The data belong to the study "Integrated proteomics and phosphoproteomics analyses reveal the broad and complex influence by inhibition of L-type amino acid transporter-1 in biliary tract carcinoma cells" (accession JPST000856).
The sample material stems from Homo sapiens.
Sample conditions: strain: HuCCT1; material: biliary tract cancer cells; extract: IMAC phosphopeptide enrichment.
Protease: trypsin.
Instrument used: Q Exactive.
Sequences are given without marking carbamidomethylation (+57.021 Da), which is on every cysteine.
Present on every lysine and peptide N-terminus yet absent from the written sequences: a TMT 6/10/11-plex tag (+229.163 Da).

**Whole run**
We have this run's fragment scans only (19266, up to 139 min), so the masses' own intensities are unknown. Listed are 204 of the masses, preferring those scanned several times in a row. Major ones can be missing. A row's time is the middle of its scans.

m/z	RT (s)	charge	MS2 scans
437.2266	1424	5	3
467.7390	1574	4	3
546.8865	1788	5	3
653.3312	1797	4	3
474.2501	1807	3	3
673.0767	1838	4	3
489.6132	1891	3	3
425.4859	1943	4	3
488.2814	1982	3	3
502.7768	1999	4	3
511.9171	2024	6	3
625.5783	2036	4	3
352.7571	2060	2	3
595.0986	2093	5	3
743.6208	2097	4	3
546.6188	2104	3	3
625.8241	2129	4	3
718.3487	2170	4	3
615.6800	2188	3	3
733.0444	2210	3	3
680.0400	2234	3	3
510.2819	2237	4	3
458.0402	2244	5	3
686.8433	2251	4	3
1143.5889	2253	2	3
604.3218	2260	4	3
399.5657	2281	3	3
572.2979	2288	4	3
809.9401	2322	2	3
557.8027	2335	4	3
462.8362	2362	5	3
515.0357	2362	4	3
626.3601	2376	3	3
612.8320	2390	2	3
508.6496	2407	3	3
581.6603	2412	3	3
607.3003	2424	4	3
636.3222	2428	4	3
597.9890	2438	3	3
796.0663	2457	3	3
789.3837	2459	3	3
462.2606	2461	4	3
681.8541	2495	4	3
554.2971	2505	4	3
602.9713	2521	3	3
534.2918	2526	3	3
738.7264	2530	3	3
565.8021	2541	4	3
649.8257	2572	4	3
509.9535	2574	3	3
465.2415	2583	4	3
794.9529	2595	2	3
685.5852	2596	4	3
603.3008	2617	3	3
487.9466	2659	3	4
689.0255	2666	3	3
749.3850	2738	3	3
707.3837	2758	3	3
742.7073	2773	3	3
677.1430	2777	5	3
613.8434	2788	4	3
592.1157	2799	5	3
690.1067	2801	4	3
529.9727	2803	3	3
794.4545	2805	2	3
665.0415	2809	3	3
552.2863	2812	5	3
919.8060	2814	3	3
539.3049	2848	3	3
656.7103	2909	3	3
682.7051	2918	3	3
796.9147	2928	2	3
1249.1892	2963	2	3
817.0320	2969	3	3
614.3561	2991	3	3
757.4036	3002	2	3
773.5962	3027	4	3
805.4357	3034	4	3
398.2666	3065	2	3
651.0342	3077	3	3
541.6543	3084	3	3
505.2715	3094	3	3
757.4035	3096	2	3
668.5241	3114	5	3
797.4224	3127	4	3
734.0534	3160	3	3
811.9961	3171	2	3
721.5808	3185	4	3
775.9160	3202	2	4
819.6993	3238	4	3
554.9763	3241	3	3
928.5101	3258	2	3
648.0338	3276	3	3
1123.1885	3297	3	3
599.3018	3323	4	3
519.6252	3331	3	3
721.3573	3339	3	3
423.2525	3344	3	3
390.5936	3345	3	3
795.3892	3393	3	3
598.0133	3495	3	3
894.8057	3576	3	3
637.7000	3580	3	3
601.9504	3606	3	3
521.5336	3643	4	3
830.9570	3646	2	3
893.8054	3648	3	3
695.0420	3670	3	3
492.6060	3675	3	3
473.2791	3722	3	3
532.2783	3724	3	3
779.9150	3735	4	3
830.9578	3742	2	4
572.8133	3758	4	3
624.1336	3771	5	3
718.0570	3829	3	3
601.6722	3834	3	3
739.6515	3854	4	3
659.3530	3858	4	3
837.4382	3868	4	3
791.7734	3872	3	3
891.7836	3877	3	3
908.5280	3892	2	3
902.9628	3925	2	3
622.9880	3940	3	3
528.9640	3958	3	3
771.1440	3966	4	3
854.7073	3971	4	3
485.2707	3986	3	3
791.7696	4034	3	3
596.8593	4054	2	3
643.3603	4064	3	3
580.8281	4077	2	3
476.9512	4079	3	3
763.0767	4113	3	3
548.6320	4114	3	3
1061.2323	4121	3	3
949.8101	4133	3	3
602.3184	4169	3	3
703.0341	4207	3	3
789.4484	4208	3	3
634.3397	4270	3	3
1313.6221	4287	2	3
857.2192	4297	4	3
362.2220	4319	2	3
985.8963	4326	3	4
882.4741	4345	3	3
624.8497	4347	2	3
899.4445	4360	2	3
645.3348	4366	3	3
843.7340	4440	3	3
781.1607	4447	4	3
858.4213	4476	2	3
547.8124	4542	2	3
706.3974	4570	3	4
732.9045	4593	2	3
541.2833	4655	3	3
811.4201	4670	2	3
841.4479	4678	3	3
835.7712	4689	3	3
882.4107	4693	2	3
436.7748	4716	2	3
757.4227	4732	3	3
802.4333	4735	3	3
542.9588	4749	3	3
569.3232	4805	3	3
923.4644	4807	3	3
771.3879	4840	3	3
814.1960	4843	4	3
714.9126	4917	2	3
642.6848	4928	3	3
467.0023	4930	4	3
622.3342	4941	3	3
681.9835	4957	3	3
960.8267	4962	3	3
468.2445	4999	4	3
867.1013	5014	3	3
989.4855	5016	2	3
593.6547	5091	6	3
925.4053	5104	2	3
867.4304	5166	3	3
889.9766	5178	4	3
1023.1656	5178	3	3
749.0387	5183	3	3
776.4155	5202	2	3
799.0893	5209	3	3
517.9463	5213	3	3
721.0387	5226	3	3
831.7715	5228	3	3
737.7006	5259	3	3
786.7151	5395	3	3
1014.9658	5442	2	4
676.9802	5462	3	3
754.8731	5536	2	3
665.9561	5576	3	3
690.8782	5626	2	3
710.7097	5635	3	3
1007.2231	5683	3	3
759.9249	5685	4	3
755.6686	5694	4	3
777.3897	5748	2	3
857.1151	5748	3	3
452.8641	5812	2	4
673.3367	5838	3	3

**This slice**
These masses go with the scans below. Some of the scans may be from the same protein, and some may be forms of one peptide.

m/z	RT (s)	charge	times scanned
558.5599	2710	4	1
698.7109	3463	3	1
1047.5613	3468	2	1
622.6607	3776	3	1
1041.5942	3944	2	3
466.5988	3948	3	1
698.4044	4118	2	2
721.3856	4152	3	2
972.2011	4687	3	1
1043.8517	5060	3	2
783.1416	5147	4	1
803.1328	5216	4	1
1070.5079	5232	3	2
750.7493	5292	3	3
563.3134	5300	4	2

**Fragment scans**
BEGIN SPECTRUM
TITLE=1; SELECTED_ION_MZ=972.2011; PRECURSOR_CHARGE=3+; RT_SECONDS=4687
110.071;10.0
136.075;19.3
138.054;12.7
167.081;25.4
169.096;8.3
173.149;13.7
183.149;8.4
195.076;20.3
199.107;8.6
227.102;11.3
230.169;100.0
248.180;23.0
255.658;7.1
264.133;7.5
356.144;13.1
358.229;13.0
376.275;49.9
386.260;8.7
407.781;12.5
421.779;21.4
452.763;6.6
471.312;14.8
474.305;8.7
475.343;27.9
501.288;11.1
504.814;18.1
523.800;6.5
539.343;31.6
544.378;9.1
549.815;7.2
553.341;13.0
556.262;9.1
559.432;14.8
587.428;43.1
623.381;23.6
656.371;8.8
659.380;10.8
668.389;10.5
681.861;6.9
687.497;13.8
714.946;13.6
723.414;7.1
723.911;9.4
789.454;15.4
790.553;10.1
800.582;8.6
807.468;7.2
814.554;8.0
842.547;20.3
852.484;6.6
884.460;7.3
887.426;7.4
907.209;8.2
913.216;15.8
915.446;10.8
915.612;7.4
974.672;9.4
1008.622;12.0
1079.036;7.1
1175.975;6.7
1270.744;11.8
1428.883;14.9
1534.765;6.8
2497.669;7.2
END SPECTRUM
Annotation: intact tag = 230.169, PEE internal = 356.144, y1+ = 376.275, b3++ = 386.260, b4++ = 421.779, y2+ = 475.343, b6-H3PO4++ = 504.814, b7-H3PO4++ = 553.341, a1+ = 559.432, b1+ = 587.428, b9-H3PO4++ = 659.380, y4+ = 687.497, b10-H3PO4++ = 723.414, b10-H3PO4++ isotope = 723.911, y5+ = 800.582, a4+ = 814.554, b4+ = 842.547, y6+ = 915.612, b6-H3PO4+ = 1008.622, y9+ = 1270.744
Call: KPSAPS[Phospho]PPDQTPEEDLVIVK - secure
From: Zinc finger protein with KRAB and SCAN domains 8 (ZKSCAN8, Q15776)

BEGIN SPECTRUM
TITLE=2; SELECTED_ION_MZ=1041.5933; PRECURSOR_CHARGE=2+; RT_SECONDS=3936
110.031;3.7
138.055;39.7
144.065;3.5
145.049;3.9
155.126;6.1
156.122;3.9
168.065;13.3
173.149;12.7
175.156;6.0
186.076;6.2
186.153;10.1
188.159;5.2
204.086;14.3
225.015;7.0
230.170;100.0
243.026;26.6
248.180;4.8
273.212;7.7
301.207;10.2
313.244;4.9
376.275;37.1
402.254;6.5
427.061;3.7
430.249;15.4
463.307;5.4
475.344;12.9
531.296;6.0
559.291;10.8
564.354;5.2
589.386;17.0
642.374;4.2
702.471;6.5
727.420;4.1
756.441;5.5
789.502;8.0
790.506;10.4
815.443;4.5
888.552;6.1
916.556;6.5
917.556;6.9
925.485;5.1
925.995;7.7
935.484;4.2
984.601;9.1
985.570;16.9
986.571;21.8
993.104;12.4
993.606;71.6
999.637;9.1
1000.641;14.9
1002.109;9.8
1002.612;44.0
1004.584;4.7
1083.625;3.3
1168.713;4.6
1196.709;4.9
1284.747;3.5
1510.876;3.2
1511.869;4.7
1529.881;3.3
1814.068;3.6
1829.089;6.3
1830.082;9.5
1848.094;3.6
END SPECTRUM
Annotation: intact tag = 230.170, a1+ = 273.212, b1+ = 301.207, y1+ = 376.275, a2+ = 402.254, b2+ = 430.249, y2+ = 475.344, a3+ = 531.296, b3+ = 559.291, y3+ = 589.386, y4+ = 702.471, y5+ = 789.502, a4+ = 888.552, b4+ = 916.556, b4+ isotope = 917.556, b5-H3PO4+ = 985.570, y7+ = 999.637
Call: AEEKS[Phospho]PISINVK - secure
From: Cyclin-L1 (CCNL1, Q9UK58)

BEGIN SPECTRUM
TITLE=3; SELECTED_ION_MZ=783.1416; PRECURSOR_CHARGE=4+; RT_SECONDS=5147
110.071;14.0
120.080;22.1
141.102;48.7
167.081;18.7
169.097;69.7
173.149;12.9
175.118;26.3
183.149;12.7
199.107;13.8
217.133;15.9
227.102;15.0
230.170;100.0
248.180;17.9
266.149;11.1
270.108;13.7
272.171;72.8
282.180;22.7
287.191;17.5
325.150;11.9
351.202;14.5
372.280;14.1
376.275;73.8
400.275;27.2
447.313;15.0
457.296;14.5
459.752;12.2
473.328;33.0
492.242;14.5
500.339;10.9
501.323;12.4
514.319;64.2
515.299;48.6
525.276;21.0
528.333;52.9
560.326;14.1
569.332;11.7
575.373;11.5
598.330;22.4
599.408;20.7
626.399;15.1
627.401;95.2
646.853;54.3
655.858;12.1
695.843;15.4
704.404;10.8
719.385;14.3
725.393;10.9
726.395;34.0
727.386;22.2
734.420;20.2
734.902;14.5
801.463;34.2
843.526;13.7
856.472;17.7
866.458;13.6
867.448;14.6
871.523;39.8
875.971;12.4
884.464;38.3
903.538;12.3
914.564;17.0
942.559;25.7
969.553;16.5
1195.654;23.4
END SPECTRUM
Annotation: imm. F = 120.080, y1+ = 175.118, intact tag = 230.170, PDG internal = 270.108, y2+ = 272.171, PAL internal = 282.180, b1+ = 287.191, a2+ = 372.280, b2+ = 400.275, b3+ = 514.319, y5-H3PO4+ = 525.276, y9-H3PO4++ = 569.332, b5+ = 726.395, a7+ = 856.472, b7-H2O+ = 866.458, b7+ = 884.464
Call: GLNPDGTPALSTLGGFS[Phospho]PASKPSS[Phospho]PR - uncertain / GLNPDGTPALSTLGGFS[Phospho]PASKPS[Phospho]SPR - outside chance / GLNPDGTPALS[Phospho]TLGGFSPASKPSS[Phospho]PR - outside chance / GLNPDGTPALST[Phospho]LGGFSPASKPSS[Phospho]PR - outside chance
From: Cyclin-L1 (CCNL1, Q9UK58)

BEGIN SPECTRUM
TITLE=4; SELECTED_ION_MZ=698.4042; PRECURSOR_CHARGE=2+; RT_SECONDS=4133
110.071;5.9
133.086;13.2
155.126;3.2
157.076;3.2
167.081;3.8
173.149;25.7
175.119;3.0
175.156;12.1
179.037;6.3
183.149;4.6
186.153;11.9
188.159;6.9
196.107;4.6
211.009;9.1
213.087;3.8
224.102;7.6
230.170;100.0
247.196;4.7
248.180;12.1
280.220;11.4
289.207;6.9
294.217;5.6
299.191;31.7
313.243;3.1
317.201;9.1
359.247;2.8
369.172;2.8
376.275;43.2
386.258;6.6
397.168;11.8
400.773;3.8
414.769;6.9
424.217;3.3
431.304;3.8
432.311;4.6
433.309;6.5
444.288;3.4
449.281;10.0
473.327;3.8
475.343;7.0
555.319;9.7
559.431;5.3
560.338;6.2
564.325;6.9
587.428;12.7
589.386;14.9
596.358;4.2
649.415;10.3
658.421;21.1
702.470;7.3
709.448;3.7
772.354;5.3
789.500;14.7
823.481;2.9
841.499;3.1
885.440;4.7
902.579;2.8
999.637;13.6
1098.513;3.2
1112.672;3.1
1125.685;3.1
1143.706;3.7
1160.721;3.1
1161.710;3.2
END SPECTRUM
Compared with scan 2, this peptide measures about 686.38 Da lighter. The peaks in common include scan 2's y1+, y2+, y3+, y4+, y5+ and y7+.
Annotation: intact tag = 230.170, y1-NH3+ = 359.247, a1+ = 369.172, y1+ = 376.275, b1+ = 397.168, y2+ = 475.343, y3+ = 589.386, b4-H3PO4+ = 596.358, p-H3PO4++ = 649.415, y4+ = 702.470, b5-H3PO4+ = 709.448, y5+ = 789.500, b6-H3PO4+ = 823.481, y6+ = 902.579, y7+ = 999.637
Call: S[Phospho]PISINVK - secure
From: Cyclin-L1 (CCNL1, Q9UK58)

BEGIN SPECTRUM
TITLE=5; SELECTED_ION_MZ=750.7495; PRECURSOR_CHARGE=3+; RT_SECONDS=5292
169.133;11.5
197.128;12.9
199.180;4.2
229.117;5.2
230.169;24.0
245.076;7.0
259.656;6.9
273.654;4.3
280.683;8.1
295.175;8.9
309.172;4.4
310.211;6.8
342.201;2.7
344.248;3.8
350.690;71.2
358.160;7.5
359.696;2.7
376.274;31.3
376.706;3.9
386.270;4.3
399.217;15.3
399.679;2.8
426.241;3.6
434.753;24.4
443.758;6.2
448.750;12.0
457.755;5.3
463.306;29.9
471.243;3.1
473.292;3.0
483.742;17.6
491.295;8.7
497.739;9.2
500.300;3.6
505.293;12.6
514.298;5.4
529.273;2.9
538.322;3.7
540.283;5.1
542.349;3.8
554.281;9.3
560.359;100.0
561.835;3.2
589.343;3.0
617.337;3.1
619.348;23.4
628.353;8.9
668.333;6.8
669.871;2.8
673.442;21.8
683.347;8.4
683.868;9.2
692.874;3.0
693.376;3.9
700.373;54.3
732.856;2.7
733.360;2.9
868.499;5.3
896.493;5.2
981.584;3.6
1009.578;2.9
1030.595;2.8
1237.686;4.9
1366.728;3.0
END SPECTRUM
Annotation: PV-CO internal = 169.133, PV internal = 197.128, ID internal = 229.117, intact tag = 230.169, DE internal = 245.076, b2++ = 273.654, y3++ = 280.683, b3++ = 309.172, PVI internal = 310.211, IID internal = 342.201, b4-H3PO4++ = 350.690, IDE internal = 358.160, y1+ = 376.274, b1+ = 386.270, b5-H3PO4++ = 399.217, b4++ = 399.679, b6-H3PO4++ = 448.750, y2+ = 463.306, IIDE internal = 471.243, b6++ = 497.739, b7-H3PO4++ = 505.293, b2-NH3+ = 529.273, PVIID internal = 538.322, y3-H2O+ = 542.349, b7++ = 554.281, y3+ = 560.359, b8-H3PO4++ = 561.835, a3+ = 589.343, b3+ = 617.337, b9-H3PO4++ = 619.348, b9++ = 668.333, y4+ = 673.442, b10-H3PO4++ = 683.868, b4-H3PO4+ = 700.373, b10++ = 732.856, b10++ isotope = 733.360, b6-H3PO4+ = 896.493, b7-H3PO4+ = 1009.578, y7+ = 1030.595, b9-H3PO4+ = 1237.686, b10-H3PO4+ = 1366.728
Call: RCAT[Phospho]PVIIDEILPSK - secure
From: Targeting protein for Xklp2 (TPX2, Q9ULW0)

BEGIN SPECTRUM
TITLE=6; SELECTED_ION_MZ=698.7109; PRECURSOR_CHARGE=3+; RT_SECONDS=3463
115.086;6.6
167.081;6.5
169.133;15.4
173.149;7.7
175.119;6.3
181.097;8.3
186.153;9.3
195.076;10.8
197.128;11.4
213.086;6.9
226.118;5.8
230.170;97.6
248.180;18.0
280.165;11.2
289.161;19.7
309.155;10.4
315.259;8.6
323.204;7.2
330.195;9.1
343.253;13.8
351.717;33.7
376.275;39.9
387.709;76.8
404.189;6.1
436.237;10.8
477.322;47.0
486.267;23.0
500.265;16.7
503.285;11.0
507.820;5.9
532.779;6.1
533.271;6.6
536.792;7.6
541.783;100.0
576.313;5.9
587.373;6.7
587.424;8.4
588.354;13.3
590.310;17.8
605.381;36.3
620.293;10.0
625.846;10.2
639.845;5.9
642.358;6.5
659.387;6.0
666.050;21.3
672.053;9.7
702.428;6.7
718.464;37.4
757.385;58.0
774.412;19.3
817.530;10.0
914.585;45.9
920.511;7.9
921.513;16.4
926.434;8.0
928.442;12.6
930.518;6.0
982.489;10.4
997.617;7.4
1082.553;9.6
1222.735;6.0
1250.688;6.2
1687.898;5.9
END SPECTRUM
Annotation: PV-CO internal = 169.133, PV internal = 197.128, DP internal = 213.086, PQ internal = 226.118, intact tag = 230.170, a1+ = 315.259, b3++ = 330.195, b1+ = 343.253, y1+ = 376.275, b4++ = 387.709, b5++ = 436.237, y2+ = 477.322, b6++ = 500.265, b2+ = 503.285, b7-H3PO4++ = 541.783, y3-H2O+ = 587.373, y3-NH3+ = 588.354, b8-H3PO4++ = 590.310, y3+ = 605.381, b9-H3PO4++ = 639.845, b3-NH3+ = 642.358, b3+ = 659.387, p-H3PO4+++ = 666.050, y4+ = 718.464, b4-NH3+ = 757.385, b4+ = 774.412, y5+ = 817.530, y6+ = 914.585, b6-NH3+ = 982.489, y7-H3PO4+ = 997.617, b7-H3PO4+ = 1082.553, y9-H3PO4+ = 1222.735
Call: ICRDPQT[Phospho]PVLQTK - secure
From: Targeting protein for Xklp2 (TPX2, Q9ULW0)

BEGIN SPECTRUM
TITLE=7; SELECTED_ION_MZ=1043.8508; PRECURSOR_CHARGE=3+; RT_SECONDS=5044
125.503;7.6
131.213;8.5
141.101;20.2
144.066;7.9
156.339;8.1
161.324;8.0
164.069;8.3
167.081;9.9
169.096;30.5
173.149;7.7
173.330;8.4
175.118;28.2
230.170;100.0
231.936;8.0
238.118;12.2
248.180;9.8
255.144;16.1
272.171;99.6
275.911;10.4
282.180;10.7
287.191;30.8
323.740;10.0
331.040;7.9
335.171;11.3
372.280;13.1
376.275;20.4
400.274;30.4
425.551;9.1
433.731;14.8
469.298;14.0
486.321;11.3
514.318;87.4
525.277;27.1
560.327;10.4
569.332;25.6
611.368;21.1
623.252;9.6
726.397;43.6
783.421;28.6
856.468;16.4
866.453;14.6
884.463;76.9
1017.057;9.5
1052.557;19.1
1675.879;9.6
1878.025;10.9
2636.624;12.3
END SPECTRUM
Annotation: PA-CO internal = 141.101, PA internal = 169.096, y1+ = 175.118, intact tag = 230.170, y2-NH3+ = 255.144, y2+ = 272.171, PAL internal = 282.180, b1+ = 287.191, a2+ = 372.280, b2+ = 400.274, a3+ = 486.321, b3+ = 514.318, y5-H3PO4+ = 525.277, y9-H3PO4++ = 569.332, b4+ = 611.368, y5+ = 623.252, b5+ = 726.397, b6+ = 783.421, a7+ = 856.468, b7-H2O+ = 866.453, b7+ = 884.463, b9+ = 1052.557
Call: GLNPDGTPALSTLGGFS[Phospho]PASKPSS[Phospho]PR - uncertain / GLNPDGTPALS[Phospho]TLGGFSPASKPSS[Phospho]PR - outside chance / GLNPDGTPALST[Phospho]LGGFSPASKPSS[Phospho]PR - outside chance
From: Cyclin-L1 (CCNL1, Q9UK58)

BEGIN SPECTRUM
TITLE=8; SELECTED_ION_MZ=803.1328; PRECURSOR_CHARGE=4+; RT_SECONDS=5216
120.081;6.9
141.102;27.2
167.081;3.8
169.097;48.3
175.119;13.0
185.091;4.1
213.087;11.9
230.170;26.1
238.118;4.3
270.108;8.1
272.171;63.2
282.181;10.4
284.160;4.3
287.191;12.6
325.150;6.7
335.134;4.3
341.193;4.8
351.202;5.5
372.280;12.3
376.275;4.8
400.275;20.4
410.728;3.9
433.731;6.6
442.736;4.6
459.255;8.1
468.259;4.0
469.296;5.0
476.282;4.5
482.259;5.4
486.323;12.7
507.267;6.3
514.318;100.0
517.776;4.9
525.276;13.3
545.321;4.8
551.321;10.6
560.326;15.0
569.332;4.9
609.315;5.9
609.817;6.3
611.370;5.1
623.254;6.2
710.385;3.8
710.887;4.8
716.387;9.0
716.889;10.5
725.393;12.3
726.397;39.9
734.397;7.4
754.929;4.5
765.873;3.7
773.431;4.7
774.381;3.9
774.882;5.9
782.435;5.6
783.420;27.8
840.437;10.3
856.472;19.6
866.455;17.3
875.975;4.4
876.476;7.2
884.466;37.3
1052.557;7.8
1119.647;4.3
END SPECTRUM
Annotation: imm. F = 120.081, PA-CO internal = 141.102, PS-H2O internal = 167.081, PA internal = 169.097, y1+ = 175.119, PS internal = 185.091, PD internal = 213.087, intact tag = 230.170, PDG internal = 270.108, y2+ = 272.171, PAL internal = 282.181, b1+ = 287.191, y3-H3PO4+ = 341.193, a2+ = 372.280, b2+ = 400.275, a3+ = 486.323, b3+ = 514.318, y5-H3PO4+ = 525.276, y9-H3PO4++ = 569.332, y9-H2O++ = 609.315, y9-H2O++ isotope = 609.817, b4+ = 611.370, y5+ = 623.254, b5+ = 726.397, b6+ = 783.420, a7+ = 856.472, b7-H2O+ = 866.455, b7+ = 884.466, b9+ = 1052.557
Call: GLNPDGTPALS[Phospho]TLGGFS[Phospho]PASKPSS[Phospho]PR - outside chance / GLNPDGTPALST[Phospho]LGGFS[Phospho]PASKPSS[Phospho]PR - outside chance / GLNPDGTPALSTLGGFS[Phospho]PAS[Phospho]KPSS[Phospho]PR - outside chance
From: Cyclin-L1 (CCNL1, Q9UK58)

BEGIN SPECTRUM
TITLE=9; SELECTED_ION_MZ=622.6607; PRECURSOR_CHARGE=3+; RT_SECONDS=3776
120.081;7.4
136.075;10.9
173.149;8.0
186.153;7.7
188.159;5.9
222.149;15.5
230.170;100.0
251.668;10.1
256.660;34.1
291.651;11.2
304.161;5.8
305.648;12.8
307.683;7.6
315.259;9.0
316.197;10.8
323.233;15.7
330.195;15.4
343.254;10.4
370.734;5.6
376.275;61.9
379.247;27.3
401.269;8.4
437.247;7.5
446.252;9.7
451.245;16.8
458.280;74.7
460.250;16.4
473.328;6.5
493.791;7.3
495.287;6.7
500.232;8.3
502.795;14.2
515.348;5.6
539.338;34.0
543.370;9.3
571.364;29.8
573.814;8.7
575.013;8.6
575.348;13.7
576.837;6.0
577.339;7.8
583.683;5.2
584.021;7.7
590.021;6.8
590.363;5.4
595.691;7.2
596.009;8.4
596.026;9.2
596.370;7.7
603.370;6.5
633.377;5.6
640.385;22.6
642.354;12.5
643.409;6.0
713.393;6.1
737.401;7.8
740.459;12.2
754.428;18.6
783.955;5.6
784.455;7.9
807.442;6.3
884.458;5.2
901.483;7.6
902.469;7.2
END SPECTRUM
Annotation: imm. F = 120.081, imm. Y = 136.075, b2++ = 222.149, intact tag = 230.170, b3-H3PO4++ = 256.660, b3++ = 305.648, b4-H3PO4++ = 330.195, y1+ = 376.275, b7-H3PO4++ = 451.245, b7++ = 500.232, y2+ = 539.338, y3+ = 640.385, y4-NH3+ = 737.401, y4+ = 754.428, b7-H3PO4+ = 901.483
Call: GRS[Phospho]FAGNLNTYK - secure
From: ATP-dependent 6-phosphofructokinase, platelet type (PFKP, Q01813)

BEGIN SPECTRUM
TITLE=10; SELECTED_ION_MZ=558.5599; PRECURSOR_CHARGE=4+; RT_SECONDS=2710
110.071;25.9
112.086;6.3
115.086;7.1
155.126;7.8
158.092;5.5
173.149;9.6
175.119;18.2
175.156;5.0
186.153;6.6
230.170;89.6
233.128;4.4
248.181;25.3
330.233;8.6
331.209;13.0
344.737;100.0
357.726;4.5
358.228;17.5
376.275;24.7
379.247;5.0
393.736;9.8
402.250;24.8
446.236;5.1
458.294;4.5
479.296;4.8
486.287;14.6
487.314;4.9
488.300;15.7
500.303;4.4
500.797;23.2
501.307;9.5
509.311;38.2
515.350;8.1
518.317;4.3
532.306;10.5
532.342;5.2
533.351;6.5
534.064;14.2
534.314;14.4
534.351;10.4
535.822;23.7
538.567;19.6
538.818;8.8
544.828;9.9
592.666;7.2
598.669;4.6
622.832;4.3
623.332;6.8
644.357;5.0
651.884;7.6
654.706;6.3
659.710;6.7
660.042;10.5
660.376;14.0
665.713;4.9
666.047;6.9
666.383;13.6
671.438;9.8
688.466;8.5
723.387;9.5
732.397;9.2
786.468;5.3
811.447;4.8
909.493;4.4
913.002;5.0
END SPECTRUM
Annotation: imm. R-NH3 = 112.086, intact tag = 230.170, a1+ = 330.233, y4++ = 344.737, b1+ = 358.228, y1+ = 376.275, y5-NH3++ = 393.736, y5++ = 402.250, a2+ = 458.294, b2+ = 486.287, b5++ = 501.307, y2-NH3+ = 515.350, p-H3PO4++++ = 534.064, p-H3PO4++++ isotope = 534.314, b6-H2O++ = 535.822, b6++ = 544.828, b4+ = 644.357, y4-NH3+ = 671.438, y4+ = 688.466, y5-NH3+ = 786.468
Call: QQASKSPY[Phospho]N[Deamidated]GVRK - favoured / QQASKS[Phospho]PYNGVRK picked at isotope +1 - outside chance
From: Cyclin-L1 (CCNL1, Q9UK58), if the peptide is right

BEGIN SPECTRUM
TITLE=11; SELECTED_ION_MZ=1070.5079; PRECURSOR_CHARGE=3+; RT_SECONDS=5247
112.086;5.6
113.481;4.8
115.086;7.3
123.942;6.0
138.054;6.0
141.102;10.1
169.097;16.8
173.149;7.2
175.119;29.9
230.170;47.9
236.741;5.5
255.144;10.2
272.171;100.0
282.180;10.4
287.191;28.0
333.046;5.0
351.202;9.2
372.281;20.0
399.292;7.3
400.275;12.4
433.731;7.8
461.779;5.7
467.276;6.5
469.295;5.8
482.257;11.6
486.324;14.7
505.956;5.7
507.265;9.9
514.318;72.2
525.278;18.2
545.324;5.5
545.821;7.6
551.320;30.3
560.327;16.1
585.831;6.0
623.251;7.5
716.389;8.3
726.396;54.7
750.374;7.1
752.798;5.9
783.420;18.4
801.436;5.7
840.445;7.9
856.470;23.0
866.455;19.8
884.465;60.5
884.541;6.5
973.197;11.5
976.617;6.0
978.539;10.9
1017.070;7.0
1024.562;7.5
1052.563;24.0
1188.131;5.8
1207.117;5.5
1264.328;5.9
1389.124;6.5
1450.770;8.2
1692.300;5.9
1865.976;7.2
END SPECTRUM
Annotation: imm. R-NH3 = 112.086, PA-CO internal = 141.102, PA internal = 169.097, y1+ = 175.119, intact tag = 230.170, y2-NH3+ = 255.144, y2+ = 272.171, PAL internal = 282.180, b1+ = 287.191, a2+ = 372.281, b2+ = 400.275, a3+ = 486.324, b3+ = 514.318, y5-H3PO4+ = 525.278, y5+ = 623.251, b5+ = 726.396, b6+ = 783.420, a7+ = 856.470, b7-H2O+ = 866.455, b7+ = 884.465, a9+ = 1024.562, b9+ = 1052.563
Call: GLNPDGTPALS[Phospho]TLGGFS[Phospho]PASKPSS[Phospho]PR - outside chance / GLNPDGTPALSTLGGFS[Phospho]PAS[Phospho]KPSS[Phospho]PR - outside chance / GLNPDGTPALST[Phospho]LGGFS[Phospho]PASKPSS[Phospho]PR - outside chance / GLNPDGTPALS[Phospho]T[Phospho]LGGFSPASKPSS[Phospho]PR - outside chance
From: Cyclin-L1 (CCNL1, Q9UK58), if the peptide is right

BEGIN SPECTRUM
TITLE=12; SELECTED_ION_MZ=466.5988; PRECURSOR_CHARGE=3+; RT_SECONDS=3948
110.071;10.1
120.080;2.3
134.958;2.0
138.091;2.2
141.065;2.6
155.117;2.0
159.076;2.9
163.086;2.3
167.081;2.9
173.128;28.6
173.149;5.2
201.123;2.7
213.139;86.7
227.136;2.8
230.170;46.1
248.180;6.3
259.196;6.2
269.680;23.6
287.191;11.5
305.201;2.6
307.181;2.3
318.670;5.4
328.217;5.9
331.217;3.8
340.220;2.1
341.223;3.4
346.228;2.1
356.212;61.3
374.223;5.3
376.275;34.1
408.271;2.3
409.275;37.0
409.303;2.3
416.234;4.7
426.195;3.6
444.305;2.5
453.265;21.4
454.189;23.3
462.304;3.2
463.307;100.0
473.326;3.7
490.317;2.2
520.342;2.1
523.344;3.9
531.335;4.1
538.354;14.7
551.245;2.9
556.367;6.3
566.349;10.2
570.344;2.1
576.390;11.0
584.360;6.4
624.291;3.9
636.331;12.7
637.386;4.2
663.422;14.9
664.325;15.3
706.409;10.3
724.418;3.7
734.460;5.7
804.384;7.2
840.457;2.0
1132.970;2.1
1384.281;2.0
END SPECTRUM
Annotation: AS-H2O internal = 141.065, AS internal = 159.076, SI-CO internal = 173.128, SI internal = 201.123, intact tag = 230.170, a1+ = 259.196, b1+ = 287.191, b2-H3PO4+ = 356.212, y1+ = 376.275, a2+ = 426.195, b3-H3PO4+ = 453.265, b2+ = 454.189, y2+ = 463.307, b3+ = 551.245, b4-H3PO4+ = 566.349, y3+ = 576.390, a4+ = 636.331, b5-H3PO4+ = 637.386, y4+ = 663.422, b4+ = 664.325, b6-H3PO4+ = 724.418, y5+ = 734.460, b6-H2O+ = 804.384
Call: GS[Phospho]PLASISK - secure
From: Histone-lysine N-methyltransferase, H3 lysine-36 specific (NSD1, Q96L73)

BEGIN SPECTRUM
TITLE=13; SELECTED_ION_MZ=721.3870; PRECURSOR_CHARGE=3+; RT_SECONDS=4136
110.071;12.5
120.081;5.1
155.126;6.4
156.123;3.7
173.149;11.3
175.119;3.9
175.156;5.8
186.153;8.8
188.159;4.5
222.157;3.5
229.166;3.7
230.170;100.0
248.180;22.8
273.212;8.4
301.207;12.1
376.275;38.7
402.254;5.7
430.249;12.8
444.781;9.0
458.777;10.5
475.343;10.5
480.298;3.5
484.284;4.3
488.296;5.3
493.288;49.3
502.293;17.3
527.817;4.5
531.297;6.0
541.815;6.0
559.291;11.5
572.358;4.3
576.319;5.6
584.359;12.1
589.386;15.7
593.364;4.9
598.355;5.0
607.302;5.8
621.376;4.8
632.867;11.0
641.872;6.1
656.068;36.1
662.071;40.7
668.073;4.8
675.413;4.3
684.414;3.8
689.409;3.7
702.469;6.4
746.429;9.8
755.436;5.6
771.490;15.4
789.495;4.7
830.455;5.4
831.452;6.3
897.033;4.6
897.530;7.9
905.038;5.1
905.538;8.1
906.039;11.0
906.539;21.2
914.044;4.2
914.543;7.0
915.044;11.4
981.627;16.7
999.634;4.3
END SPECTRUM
Relative to scan 2, the neutral mass is about 79.97 Da heavier. Recurring here: that scan's b1+, b2+, b3+, y1+, y2+, y3+ and y4+.
Annotation: intact tag = 230.170, a1+ = 273.212, b1+ = 301.207, y1+ = 376.275, a2+ = 402.254, b2+ = 430.249, b4++ = 458.777, y2+ = 475.343, b5-H3PO4++ = 493.288, a3+ = 531.297, b6-H3PO4++ = 541.815, b3+ = 559.291, y3-NH3+ = 572.358, y3+ = 589.386, b7-H3PO4++ = 598.355, y4+ = 702.469, y5-H3PO4+ = 771.490, y7-H3PO4+ = 981.627
Call: AEEKS[Phospho]PIS[Phospho]INVK - secure
From: Cyclin-L1 (CCNL1, Q9UK58)

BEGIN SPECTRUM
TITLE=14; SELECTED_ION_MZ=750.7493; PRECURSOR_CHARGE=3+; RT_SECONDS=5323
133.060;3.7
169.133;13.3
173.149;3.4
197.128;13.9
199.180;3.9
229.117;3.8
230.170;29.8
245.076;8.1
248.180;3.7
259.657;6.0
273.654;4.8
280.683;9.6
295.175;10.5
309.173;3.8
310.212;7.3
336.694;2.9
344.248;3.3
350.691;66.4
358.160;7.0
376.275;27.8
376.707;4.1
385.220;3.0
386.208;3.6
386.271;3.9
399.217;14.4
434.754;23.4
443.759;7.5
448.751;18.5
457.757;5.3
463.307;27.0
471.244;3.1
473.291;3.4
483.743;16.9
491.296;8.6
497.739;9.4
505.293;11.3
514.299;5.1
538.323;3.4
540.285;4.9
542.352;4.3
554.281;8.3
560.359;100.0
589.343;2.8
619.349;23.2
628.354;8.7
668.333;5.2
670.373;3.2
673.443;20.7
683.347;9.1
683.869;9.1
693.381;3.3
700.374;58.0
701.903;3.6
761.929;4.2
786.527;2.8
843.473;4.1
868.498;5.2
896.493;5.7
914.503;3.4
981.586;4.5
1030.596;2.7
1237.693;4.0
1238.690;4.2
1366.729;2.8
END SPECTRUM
The same precursor as scan 5. Recurring here: that scan's b7++, b9++, y1+, y2+, y3+, y3++, y4+ and y7+.
Annotation: PV-CO internal = 169.133, PV internal = 197.128, ID internal = 229.117, intact tag = 230.170, DE internal = 245.076, b2++ = 273.654, y3++ = 280.683, b3++ = 309.173, PVI internal = 310.212, b4-H3PO4++ = 350.691, IDE internal = 358.160, y1+ = 376.275, b1+ = 386.271, b5-H3PO4++ = 399.217, b6-H3PO4++ = 448.751, y2+ = 463.307, IIDE internal = 471.244, b6++ = 497.739, b7-H3PO4++ = 505.293, PVIID internal = 538.323, y3-H2O+ = 542.352, b7++ = 554.281, y3+ = 560.359, a3+ = 589.343, b9-H3PO4++ = 619.349, b9++ = 668.333, y4+ = 673.443, b10-H3PO4++ = 683.869, b4-H3PO4+ = 700.374, y5+ = 786.527, b6-H3PO4+ = 896.493, y7+ = 1030.596, b9-H3PO4+ = 1237.693, b9-H3PO4+ isotope = 1238.690, b10-H3PO4+ = 1366.729
Call: RCAT[Phospho]PVIIDEILPSK - secure
From: Targeting protein for Xklp2 (TPX2, Q9ULW0)

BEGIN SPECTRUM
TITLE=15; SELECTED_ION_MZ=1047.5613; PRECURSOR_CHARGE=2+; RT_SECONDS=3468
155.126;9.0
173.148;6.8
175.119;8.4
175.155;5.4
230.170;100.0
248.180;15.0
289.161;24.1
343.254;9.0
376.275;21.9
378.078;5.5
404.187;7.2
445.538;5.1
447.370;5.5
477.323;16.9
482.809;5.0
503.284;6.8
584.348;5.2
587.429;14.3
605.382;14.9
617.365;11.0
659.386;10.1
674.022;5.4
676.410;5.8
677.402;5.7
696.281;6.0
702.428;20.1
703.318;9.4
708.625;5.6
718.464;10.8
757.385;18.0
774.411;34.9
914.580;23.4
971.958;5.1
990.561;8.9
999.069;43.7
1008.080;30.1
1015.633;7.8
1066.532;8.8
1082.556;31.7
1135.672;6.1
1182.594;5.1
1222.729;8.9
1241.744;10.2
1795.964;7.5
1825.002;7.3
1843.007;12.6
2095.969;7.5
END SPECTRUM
The same neutral mass as scan 6, at another charge and at about the same time. Shared peaks include scan 6's b2+, b3+, b4+, y1+, y2+, y3+, y4+ and y6+.
Annotation: intact tag = 230.170, b1+ = 343.254, y1+ = 376.275, y2+ = 477.323, b2+ = 503.284, y3+ = 605.382, b3+ = 659.386, y4+ = 718.464, b4-NH3+ = 757.385, b4+ = 774.411, y6+ = 914.580, b7-H3PO4+ = 1082.556, y9-H3PO4+ = 1222.729
Call: ICRDPQT[Phospho]PVLQTK - secure
From: Targeting protein for Xklp2 (TPX2, Q9ULW0)

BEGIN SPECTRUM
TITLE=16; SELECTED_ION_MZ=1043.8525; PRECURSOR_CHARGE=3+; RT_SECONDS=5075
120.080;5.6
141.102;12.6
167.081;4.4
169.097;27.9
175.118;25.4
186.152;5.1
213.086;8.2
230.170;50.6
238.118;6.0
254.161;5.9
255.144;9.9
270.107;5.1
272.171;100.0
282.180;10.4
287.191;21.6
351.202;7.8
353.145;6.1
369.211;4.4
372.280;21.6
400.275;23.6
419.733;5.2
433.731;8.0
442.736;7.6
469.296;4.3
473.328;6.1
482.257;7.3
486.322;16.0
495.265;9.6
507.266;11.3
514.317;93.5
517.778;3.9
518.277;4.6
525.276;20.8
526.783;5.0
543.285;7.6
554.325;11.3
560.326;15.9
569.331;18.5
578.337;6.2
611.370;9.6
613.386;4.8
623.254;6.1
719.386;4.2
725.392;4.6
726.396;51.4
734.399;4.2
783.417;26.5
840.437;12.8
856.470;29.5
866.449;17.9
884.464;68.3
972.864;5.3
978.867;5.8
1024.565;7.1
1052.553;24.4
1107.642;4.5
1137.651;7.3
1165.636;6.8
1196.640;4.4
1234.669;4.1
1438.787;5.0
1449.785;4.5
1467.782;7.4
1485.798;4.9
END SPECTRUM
Annotation: imm. F = 120.080, PA-CO internal = 141.102, PA internal = 169.097, y1+ = 175.118, PD internal = 213.086, intact tag = 230.170, y2-H2O+ = 254.161, y2-NH3+ = 255.144, PDG internal = 270.107, y2+ = 272.171, PAL internal = 282.180, b1+ = 287.191, a2+ = 372.280, b2+ = 400.275, a3+ = 486.322, b3+ = 514.317, y5-H3PO4+ = 525.276, y9-H3PO4++ = 569.331, b4+ = 611.370, PASK internal = 613.386, y5+ = 623.254, b5+ = 726.396, b6+ = 783.417, a7+ = 856.470, b7-H2O+ = 866.449, b7+ = 884.464, a9+ = 1024.565, b9+ = 1052.553, y9-H3PO4+ = 1137.651, b10+ = 1165.636, b11-H3PO4+ = 1234.669, y13-H3PO4+ = 1485.798
Call: GLNPDGTPALS[Phospho]TLGGFSPASKPSS[Phospho]PR - uncertain / GLNPDGTPALSTLGGFS[Phospho]PASKPSS[Phospho]PR - outside chance / GLNPDGTPALST[Phospho]LGGFSPASKPSS[Phospho]PR - outside chance
From: Cyclin-L1 (CCNL1, Q9UK58)

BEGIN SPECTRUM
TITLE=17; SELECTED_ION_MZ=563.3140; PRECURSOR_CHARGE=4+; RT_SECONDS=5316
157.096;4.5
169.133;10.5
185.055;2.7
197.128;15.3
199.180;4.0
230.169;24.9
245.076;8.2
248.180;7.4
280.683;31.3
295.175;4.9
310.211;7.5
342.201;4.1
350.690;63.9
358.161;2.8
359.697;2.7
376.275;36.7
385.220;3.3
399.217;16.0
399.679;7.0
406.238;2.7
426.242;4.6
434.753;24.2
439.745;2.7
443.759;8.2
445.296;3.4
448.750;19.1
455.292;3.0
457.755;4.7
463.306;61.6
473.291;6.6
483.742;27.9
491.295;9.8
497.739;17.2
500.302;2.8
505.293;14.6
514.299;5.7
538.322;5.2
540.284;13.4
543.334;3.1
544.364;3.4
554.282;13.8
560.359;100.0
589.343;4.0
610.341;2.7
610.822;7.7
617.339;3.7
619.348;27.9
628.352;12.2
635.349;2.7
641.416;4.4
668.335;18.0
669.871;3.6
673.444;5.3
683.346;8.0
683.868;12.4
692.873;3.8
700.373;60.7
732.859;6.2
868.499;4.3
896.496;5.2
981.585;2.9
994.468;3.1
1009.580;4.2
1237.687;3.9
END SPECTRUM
The same neutral mass as scan 5, at another charge and at about the same time. The peaks in common include that scan's b7++, b9++, b10++, y1+, y2+, y3+, y3++ and y4+.
Annotation: PV-CO internal = 169.133, PV internal = 197.128, intact tag = 230.169, DE internal = 245.076, y3++ = 280.683, PVI internal = 310.211, IID internal = 342.201, b4-H3PO4++ = 350.690, IDE internal = 358.161, y1+ = 376.275, b5-H3PO4++ = 399.217, b4++ = 399.679, y2-H2O+ = 445.296, b6-H3PO4++ = 448.750, y2+ = 463.306, b6++ = 497.739, b7-H3PO4++ = 505.293, PVIID internal = 538.322, y3-NH3+ = 543.334, b7++ = 554.282, y3+ = 560.359, a3+ = 589.343, b8++ = 610.822, b3+ = 617.339, b9-H3PO4++ = 619.348, b9++ = 668.335, y4+ = 673.444, b10-H3PO4++ = 683.868, b4-H3PO4+ = 700.373, b10++ = 732.859, b6-H3PO4+ = 896.496, b6+ = 994.468, b7-H3PO4+ = 1009.580, b9-H3PO4+ = 1237.687
Call: RCAT[Phospho]PVIIDEILPSK - secure
From: Targeting protein for Xklp2 (TPX2, Q9ULW0)

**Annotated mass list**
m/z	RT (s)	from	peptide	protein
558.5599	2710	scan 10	QQASKSPY[Phospho]N[Deamidated]GVRK (uncertain)	CCNL1, if the peptide is right
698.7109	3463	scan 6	ICRDPQT[Phospho]PVLQTK	TPX2
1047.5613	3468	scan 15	ICRDPQT[Phospho]PVLQTK	TPX2
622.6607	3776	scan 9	GRS[Phospho]FAGNLNTYK	PFKP
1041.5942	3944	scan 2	AEEKS[Phospho]PISINVK	CCNL1
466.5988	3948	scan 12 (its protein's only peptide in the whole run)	GS[Phospho]PLASISK	NSD1 (rests on one peptide)
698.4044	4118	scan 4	S[Phospho]PISINVK	CCNL1
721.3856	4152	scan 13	AEEKS[Phospho]PIS[Phospho]INVK	CCNL1
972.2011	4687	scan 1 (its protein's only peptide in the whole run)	KPSAPS[Phospho]PPDQTPEEDLVIVK	ZKSCAN8 (rests on one peptide)
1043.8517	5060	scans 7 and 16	GLNPDGTPALSTLGGFS[Phospho]PASKPSS[Phospho]PR (site uncertain)	CCNL1
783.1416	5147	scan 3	GLNPDGTPALSTLGGFS[Phospho]PASKPSS[Phospho]PR (site uncertain)	CCNL1
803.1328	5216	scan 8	GLNPDGTPALS[Phospho]TLGGFS[Phospho]PASKPSS[Phospho]PR (site uncertain)	CCNL1
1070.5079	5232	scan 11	GLNPDGTPALS[Phospho]TLGGFS[Phospho]PASKPSS[Phospho]PR (only a guess)	CCNL1, if the peptide is right
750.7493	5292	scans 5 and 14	RCAT[Phospho]PVIIDEILPSK	TPX2
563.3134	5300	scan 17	RCAT[Phospho]PVIIDEILPSK	TPX2

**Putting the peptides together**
- Scans 2, 3, 4, 7, 8, 13 and 16: 3 peptides of Cyclin-L1 (CCNL1, Q9UK58). These scans cover residues 319-344 and 348-359 of its 526 residues. Scans 10 and 11 may belong here too.
- Scans 5, 6, 14, 15 and 17: 2 peptides of Targeting protein for Xklp2 (TPX2, Q9ULW0). These scans cover residues 144-158 and 363-375 of its 747 residues.